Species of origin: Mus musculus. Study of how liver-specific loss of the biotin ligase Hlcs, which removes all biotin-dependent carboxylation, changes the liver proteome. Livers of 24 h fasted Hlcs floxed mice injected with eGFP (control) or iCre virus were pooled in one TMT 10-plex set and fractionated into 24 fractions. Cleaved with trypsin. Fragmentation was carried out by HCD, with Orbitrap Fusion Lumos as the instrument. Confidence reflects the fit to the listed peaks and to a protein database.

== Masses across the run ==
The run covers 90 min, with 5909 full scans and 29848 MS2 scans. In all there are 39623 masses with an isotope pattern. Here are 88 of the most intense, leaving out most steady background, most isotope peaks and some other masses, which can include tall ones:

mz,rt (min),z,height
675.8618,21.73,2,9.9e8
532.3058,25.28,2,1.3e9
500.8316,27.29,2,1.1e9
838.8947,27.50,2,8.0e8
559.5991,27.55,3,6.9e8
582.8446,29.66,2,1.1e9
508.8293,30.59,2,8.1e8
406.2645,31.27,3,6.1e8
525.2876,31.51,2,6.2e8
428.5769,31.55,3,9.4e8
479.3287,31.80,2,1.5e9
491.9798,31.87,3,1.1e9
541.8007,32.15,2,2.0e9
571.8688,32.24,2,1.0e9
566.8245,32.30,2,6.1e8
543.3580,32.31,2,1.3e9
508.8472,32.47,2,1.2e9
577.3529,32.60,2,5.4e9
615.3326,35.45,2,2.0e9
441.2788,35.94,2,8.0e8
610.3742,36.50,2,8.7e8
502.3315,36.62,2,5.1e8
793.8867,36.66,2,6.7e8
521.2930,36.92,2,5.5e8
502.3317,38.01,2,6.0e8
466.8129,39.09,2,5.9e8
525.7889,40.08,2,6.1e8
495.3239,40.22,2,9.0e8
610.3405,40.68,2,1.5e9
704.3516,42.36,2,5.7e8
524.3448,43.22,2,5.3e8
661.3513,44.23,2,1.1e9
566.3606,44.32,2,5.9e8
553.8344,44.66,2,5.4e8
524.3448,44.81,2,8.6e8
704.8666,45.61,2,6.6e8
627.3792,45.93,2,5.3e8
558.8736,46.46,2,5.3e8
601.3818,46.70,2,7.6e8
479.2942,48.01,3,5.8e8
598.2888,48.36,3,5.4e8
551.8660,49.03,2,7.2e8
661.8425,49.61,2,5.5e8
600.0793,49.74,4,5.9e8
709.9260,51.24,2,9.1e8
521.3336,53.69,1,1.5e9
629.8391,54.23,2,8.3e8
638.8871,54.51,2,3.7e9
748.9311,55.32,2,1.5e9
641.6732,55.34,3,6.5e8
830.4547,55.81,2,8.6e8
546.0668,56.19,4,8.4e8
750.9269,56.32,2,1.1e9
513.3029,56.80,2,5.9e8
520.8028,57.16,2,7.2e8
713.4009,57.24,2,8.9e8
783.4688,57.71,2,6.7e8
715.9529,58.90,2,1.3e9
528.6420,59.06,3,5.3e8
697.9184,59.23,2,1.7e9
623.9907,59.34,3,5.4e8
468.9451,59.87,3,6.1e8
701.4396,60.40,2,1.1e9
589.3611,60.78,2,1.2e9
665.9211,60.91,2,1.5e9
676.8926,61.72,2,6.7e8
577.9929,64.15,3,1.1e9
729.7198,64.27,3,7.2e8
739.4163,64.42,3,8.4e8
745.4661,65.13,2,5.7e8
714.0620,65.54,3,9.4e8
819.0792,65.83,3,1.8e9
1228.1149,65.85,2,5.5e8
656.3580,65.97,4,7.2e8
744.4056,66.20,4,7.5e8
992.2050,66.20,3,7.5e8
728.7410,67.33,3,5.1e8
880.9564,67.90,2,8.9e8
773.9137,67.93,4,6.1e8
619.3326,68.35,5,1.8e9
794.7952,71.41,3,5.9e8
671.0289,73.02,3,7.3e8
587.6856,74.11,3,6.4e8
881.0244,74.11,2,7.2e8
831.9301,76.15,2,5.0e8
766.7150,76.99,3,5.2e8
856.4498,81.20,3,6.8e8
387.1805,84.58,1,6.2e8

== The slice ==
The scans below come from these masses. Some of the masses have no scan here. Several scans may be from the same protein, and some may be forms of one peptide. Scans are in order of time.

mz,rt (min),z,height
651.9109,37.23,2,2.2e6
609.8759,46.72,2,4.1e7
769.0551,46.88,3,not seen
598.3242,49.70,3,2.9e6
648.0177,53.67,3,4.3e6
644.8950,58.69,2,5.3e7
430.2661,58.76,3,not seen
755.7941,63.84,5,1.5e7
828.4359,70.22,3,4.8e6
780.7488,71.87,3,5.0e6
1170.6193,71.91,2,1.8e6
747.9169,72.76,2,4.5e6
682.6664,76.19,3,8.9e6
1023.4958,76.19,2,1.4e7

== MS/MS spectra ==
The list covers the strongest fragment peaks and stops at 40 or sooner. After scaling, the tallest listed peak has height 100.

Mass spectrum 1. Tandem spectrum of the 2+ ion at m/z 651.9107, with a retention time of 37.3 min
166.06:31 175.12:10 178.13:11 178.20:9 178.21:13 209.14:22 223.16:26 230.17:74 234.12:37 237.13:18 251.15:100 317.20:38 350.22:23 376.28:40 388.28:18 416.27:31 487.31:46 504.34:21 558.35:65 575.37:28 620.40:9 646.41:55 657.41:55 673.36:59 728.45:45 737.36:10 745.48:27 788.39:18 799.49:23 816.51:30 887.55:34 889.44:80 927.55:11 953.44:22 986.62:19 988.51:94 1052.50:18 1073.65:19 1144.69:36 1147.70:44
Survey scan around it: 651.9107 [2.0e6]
Peptide call: (tmt)-SVAAALGQK(tmt) (99%)
Interpreted peaks: tag ion at 230.17, b1 at 317.20, y1 at 376.28, a2 at 388.28, b2 at 416.27, b3 at 487.31, y2 at 504.34, b4 at 558.35, y4-NH3 at 657.41, y5-NH3 at 728.45, y5 at 745.48, b7 at 799.49, y6 at 816.51, y7 at 887.55, b8 at 927.55, y8 at 986.62

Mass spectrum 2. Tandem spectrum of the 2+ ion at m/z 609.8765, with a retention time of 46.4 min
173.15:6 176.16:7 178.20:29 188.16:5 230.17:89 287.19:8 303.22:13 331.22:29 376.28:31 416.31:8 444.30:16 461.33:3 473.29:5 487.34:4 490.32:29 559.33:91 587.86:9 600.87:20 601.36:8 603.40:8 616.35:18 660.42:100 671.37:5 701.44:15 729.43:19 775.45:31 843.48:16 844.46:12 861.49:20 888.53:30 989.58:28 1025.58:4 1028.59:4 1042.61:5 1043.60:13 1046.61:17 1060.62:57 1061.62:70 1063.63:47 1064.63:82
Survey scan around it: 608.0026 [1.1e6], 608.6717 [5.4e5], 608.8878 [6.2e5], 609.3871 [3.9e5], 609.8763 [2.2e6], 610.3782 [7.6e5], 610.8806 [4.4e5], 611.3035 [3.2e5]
Peptide call: (tmt)-TLDGLNK(tmt) (99%)
Interpreted peaks: tag ion at 230.17, a1 at 303.22, b1 at 331.22, y1 at 376.28, a2 at 416.31, b2 at 444.30, y2-NH3 at 473.29, y2 at 490.32, b3 at 559.33, prec-H2O++ at 600.87, prec-NH3++ at 601.36, y3 at 603.40, b4 at 616.35, y4 at 660.42, a5 at 701.44, b5 at 729.43, y5 at 775.45, b6 at 843.48, y6 at 888.53

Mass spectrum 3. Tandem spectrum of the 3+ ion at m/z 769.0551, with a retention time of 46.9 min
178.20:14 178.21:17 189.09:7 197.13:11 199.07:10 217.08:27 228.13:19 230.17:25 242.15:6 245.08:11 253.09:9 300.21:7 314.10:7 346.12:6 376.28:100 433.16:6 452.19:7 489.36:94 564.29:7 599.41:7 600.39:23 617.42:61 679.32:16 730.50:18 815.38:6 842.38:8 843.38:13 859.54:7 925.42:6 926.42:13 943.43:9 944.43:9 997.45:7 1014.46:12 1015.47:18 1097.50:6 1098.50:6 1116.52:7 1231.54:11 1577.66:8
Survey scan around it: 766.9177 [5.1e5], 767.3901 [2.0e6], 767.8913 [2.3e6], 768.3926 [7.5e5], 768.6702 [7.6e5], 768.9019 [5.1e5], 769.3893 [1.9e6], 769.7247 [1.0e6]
Peptide call: VQAQHDYTATDTDELQLK(tmt) (99%)
Interpreted peaks: int TD-CO at 189.09, int TD-H2O at 199.07, int TD at 217.08, b2 at 228.13, tag ion at 230.17, int LQ at 242.15, int DE at 245.08, int HD at 253.09, int TDE at 346.12, y1 at 376.28, int TDTD at 433.16, int AQHD at 452.19, y2 at 489.36, b5 at 564.29, y3-H2O at 599.41, y3-NH3 at 600.39, y3 at 617.42, b6 at 679.32, y4 at 730.50, b7 at 842.38, y5 at 859.54, b8-H2O at 925.42, b8 at 943.43, b8 isotope at 944.43, b9 at 1014.46, b10-H2O at 1097.50, b10-H2O isotope at 1098.50

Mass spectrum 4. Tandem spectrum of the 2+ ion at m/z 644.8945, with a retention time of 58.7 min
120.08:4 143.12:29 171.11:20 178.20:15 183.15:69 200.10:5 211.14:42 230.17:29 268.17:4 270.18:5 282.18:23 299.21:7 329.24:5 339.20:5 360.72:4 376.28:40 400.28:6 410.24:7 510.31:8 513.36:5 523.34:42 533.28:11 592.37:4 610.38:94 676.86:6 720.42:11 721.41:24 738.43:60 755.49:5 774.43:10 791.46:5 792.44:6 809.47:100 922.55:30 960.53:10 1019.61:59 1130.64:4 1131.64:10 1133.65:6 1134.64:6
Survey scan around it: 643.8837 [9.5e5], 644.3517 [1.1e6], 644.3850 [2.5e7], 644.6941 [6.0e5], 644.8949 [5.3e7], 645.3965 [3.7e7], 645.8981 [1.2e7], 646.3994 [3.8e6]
Peptide call: GIVPLAQSFK(tmt) (99%)
Interpreted peaks: imm F at 120.08, a2 at 143.12, b2 at 171.11, int PL-CO at 183.15, int AQ at 200.10, int PL at 211.14, tag ion at 230.17, b3 at 270.18, int PLA at 282.18, y1 at 376.28, int PLAQ at 410.24, y7++ at 510.31, y2 at 523.34, y3-H2O at 592.37, y3 at 610.38, y4-H2O at 720.42, y4-NH3 at 721.41, y4 at 738.43, y5-H2O at 791.46, y5-NH3 at 792.44, y5 at 809.47, y6 at 922.55, y7 at 1019.61

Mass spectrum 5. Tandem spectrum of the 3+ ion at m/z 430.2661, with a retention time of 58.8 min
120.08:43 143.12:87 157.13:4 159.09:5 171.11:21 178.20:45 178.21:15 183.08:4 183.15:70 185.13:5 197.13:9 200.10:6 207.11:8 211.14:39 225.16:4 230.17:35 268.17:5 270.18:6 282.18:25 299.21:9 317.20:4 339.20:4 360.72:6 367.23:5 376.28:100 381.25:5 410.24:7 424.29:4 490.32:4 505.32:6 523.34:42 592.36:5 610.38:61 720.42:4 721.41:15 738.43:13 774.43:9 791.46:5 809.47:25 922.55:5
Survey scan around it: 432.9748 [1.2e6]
Same neutral mass as scan 4, in a different charge state and at about the same time. The peaks in common include that scan's b2, b3, y1, y2, y3, y4, y5 and y6.
Peptide call: GIVPLAQSFK(tmt) (99%)
Interpreted peaks: imm F at 120.08, a2 at 143.12, int LA-CO at 157.13, b2 at 171.11, int PL-CO at 183.15, int LA at 185.13, int VP at 197.13, int AQ at 200.10, int PL at 211.14, tag ion at 230.17, b3 at 270.18, int PLA at 282.18, y4-H2O++ at 360.72, b4 at 367.23, y1 at 376.28, int VPLA at 381.25, int PLAQ at 410.24, y2 at 523.34, y3-H2O at 592.36, y3 at 610.38, y4-H2O at 720.42, y4-NH3 at 721.41, y4 at 738.43, y5-H2O at 791.46, y5 at 809.47, y6 at 922.55

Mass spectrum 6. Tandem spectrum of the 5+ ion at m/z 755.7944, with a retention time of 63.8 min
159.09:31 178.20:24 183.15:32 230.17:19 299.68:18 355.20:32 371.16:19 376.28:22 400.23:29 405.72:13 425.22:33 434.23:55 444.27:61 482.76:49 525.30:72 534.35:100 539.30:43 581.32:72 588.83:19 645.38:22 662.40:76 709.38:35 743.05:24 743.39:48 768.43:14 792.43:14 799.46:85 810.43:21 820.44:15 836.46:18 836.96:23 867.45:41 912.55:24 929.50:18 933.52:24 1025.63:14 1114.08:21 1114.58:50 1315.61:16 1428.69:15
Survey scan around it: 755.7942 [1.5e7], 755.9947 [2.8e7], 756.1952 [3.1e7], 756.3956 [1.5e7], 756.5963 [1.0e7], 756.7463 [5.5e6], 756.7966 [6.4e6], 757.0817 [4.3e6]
Peptide call: (tmt)-VDHQTGPIVWGEPGTN(deam)GQHAFYQLIHQGTK(tmt) (90%) or (tmt)-VDHQTGPIVWGEPGTNGQ(deam)HAFYQLIHQGTK(tmt) (5%)
Positional isomers that this scan does not fully resolve.
Interpreted peaks for the first candidate: imm W at 159.09, tag ion at 230.17, b4++ at 355.20, int PGTN(deam) at 371.16, y1 at 376.28, y5++ at 400.23, b5++ at 405.72, b6-H2O++ at 425.22, b6++ at 434.23, b2 at 444.27, b7++ at 482.76, y3 at 534.35, b8++ at 539.30, b3 at 581.32, b9++ at 588.83, y4-NH3 at 645.38, y4 at 662.40, b4 at 709.38, y18+++ at 743.05, y18+++ isotope at 743.39, b5-H2O at 792.43, y5 at 799.46, b5 at 810.43, y12++ at 836.46, y12++ isotope at 836.96, b6 at 867.45, y6 at 912.55, y7 at 1025.63, y18++ at 1114.08, y18++ isotope at 1114.58

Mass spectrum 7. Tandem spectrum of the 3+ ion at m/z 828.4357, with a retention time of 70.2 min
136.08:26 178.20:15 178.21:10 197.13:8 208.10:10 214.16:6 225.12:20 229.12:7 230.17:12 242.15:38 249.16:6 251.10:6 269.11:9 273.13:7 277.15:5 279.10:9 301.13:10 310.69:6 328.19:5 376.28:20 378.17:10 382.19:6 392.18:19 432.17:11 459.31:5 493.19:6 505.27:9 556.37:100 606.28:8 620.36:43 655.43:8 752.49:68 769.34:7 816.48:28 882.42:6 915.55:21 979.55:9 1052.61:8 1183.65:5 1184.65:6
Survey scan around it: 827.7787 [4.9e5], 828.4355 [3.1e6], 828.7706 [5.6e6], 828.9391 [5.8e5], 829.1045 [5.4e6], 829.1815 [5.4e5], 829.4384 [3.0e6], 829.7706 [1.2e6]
Peptide call: LQLDYVDLYIMHYPVPM(ox)K(tmt) (85%)
Interpreted peaks: imm Y at 136.08, a2 at 214.16, b2-NH3 at 225.12, tag ion at 230.17, b2 at 242.15, y3++ at 310.69, int VDL at 328.19, y1 at 376.28, int DYV at 378.17, int IMH at 382.19, int LDY at 392.18, int MHY at 432.17, y2-CH4SO at 459.31, int DYVD at 493.19, int DLYI at 505.27, y3-CH4SO at 556.37, y3 at 620.36, y4-CH4SO at 655.43, y5-CH4SO at 752.49, y5 at 816.48, y6-CH4SO at 915.55, y6 at 979.55, y7-CH4SO at 1052.61, y8-CH4SO at 1183.65, y8-CH4SO isotope at 1184.65

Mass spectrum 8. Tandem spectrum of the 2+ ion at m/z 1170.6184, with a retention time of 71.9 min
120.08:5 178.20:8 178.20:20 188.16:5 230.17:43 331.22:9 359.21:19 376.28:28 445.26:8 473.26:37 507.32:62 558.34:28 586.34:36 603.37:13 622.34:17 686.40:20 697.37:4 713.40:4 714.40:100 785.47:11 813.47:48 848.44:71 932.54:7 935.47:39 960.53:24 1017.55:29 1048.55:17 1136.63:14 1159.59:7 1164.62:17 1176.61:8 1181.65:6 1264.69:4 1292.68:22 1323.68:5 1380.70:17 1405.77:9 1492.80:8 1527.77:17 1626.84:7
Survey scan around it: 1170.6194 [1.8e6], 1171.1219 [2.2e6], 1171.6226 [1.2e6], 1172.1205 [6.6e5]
Peptide call: (tmt)-ENLQVFGFQLSPEDMK(tmt) (99%)
Interpreted peaks: imm F at 120.08, tag ion at 230.17, a1 at 331.22, b1 at 359.21, y1 at 376.28, a2 at 445.26, b2 at 473.26, y2 at 507.32, a3 at 558.34, b3 at 586.34, y3 at 622.34, a4 at 686.40, b4-NH3 at 697.37, b4 at 714.40, a5 at 785.47, b5 at 813.47, y5 at 848.44, a6 at 932.54, y6 at 935.47, b6 at 960.53, b7 at 1017.55, y7 at 1048.55, a8 at 1136.63, y8-NH3 at 1159.59, b8 at 1164.62, y8 at 1176.61, a9 at 1264.69, b9 at 1292.68, y9 at 1323.68, y10 at 1380.70, b10 at 1405.77, b11 at 1492.80, y11 at 1527.77, y12 at 1626.84

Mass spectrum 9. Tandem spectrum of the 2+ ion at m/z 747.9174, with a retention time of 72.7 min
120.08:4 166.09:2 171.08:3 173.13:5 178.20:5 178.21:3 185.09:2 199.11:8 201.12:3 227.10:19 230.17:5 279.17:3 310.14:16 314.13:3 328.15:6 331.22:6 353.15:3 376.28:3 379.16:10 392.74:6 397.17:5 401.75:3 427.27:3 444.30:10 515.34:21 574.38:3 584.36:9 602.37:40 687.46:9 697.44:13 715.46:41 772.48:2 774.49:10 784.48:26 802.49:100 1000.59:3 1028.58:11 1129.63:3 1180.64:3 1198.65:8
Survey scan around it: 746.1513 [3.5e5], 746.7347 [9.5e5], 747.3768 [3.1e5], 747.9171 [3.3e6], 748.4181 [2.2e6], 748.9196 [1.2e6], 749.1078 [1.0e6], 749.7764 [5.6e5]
Peptide call: (tmt)-TLASLSPETSLF (99%)
Interpreted peaks: imm F at 120.08, y1 at 166.09, int SL-CO at 173.13, int SP at 185.09, int PE-CO at 199.11, int SL at 201.12, int PE at 227.10, tag ion at 230.17, y2 at 279.17, int PET-H2O at 310.14, int SPE at 314.13, int PET at 328.15, b1 at 331.22, b2 at 444.30, b3 at 515.34, a4 at 574.38, b4-H2O at 584.36, b4 at 602.37, a5 at 687.46, b5-H2O at 697.44, b5 at 715.46, a6 at 774.49, b6-H2O at 784.48, b6 at 802.49, a8 at 1000.59, b8 at 1028.58, b9 at 1129.63, b10-H2O at 1198.65

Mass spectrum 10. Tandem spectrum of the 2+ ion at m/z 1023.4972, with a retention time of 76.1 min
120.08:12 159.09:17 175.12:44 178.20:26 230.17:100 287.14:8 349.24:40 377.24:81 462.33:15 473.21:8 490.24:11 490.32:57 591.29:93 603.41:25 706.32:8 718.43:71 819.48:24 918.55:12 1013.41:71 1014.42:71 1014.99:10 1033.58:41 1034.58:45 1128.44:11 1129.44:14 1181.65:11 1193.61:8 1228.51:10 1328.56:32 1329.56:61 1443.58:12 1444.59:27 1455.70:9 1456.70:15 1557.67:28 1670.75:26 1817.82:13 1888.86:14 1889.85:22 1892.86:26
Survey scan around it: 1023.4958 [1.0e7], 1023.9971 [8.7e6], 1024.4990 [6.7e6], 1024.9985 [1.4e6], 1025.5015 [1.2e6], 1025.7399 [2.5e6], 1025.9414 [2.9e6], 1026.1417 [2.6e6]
Peptide call: (tmt)-FLLDTVDFC(cam)DTWER (99%)
Interpreted peaks: imm F at 120.08, imm W at 159.09, y1 at 175.12, tag ion at 230.17, y2-NH3 at 287.14, a1 at 349.24, b1 at 377.24, a2 at 462.33, y3-NH3 at 473.21, y3 at 490.24, b2 at 490.32, y4 at 591.29, b3 at 603.41, y5 at 706.32, b4 at 718.43, b5 at 819.48, b6 at 918.55, y7 at 1013.41, y7 isotope at 1014.42, prec-NH3++ at 1014.99, b7 at 1033.58, b7 isotope at 1034.58, y8 at 1128.44, y8 isotope at 1129.44, y10 at 1328.56, y11 at 1443.58, b10 at 1455.70, b10 isotope at 1456.70

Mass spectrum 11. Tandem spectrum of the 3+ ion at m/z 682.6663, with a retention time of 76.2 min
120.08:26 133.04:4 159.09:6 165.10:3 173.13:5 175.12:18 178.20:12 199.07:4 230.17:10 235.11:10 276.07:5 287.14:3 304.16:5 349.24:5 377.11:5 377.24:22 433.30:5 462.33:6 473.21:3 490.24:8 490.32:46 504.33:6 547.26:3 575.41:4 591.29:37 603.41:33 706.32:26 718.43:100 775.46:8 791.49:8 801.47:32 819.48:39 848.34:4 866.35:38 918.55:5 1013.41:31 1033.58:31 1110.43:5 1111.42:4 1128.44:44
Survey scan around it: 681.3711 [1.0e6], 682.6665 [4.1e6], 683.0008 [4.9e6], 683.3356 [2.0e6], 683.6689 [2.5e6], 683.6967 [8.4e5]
Same neutral mass as scan 10, in a different charge state and at about the same time. The peaks in common include scan 10's b6, b7, y1, y3, y4, y5, y7 and y8.
Peptide call: (tmt)-FLLDTVDFC(cam)DTWER (99%)
Interpreted peaks: imm F at 120.08, imm C(cam) at 133.04, imm W at 159.09, y1 at 175.12, tag ion at 230.17, int C(cam)D at 276.07, y2-NH3 at 287.14, y2 at 304.16, a1 at 349.24, int C(cam)DT at 377.11, b1 at 377.24, a2 at 462.33, y3-NH3 at 473.21, y3 at 490.24, b2 at 490.32, a3 at 575.41, y4 at 591.29, b3 at 603.41, y5 at 706.32, b4 at 718.43, a5 at 791.49, b5-H2O at 801.47, b5 at 819.48, y6-H2O at 848.34, y6 at 866.35, b6 at 918.55, y7 at 1013.41, b7 at 1033.58, y8-H2O at 1110.43, y8-NH3 at 1111.42, y8 at 1128.44

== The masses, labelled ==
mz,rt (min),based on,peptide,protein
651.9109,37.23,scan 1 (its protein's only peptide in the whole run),(tmt)-SVAAALGQK(tmt),Myh15 (rests on one peptide)
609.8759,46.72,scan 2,(tmt)-TLDGLNK(tmt),Akr1c13
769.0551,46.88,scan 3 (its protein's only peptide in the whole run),VQAQHDYTATDTDELQLK(tmt),Bin1 (rests on one peptide)
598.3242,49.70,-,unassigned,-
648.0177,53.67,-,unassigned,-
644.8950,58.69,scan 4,GIVPLAQSFK(tmt),Akr1c13
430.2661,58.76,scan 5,GIVPLAQSFK(tmt),Akr1c13
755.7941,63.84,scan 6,(tmt)-VDHQTGPIVWGEPGTN(deam)GQHAFYQLIHQGTK(tmt) (site uncertain),Gpi
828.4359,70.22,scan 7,LQLDYVDLYIMHYPVPM(ox)K(tmt),Akr1c13
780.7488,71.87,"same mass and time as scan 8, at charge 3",(tmt)-ENLQVFGFQLSPEDMK(tmt),Akr1c13
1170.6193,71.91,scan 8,(tmt)-ENLQVFGFQLSPEDMK(tmt),Akr1c13
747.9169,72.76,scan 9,(tmt)-TLASLSPETSLF,Gpi
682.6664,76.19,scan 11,(tmt)-FLLDTVDFC(cam)DTWER,a variant or close relative of Akr1c13
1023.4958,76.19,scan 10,(tmt)-FLLDTVDFC(cam)DTWER,a variant or close relative of Akr1c13

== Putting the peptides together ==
- Scans 2, 4, 5, 7, 8, 10 and 11: 5 peptides of Aldo-keto reductase family 1 member C13 (Akr1c13, Q8VC28) or of its close relatives.
- Scans 6 and 9: 2 peptides of Glucose-6-phosphate isomerase (Gpi, P06745). These scans cover residues 195-206 and 371-400 of its 558 residues.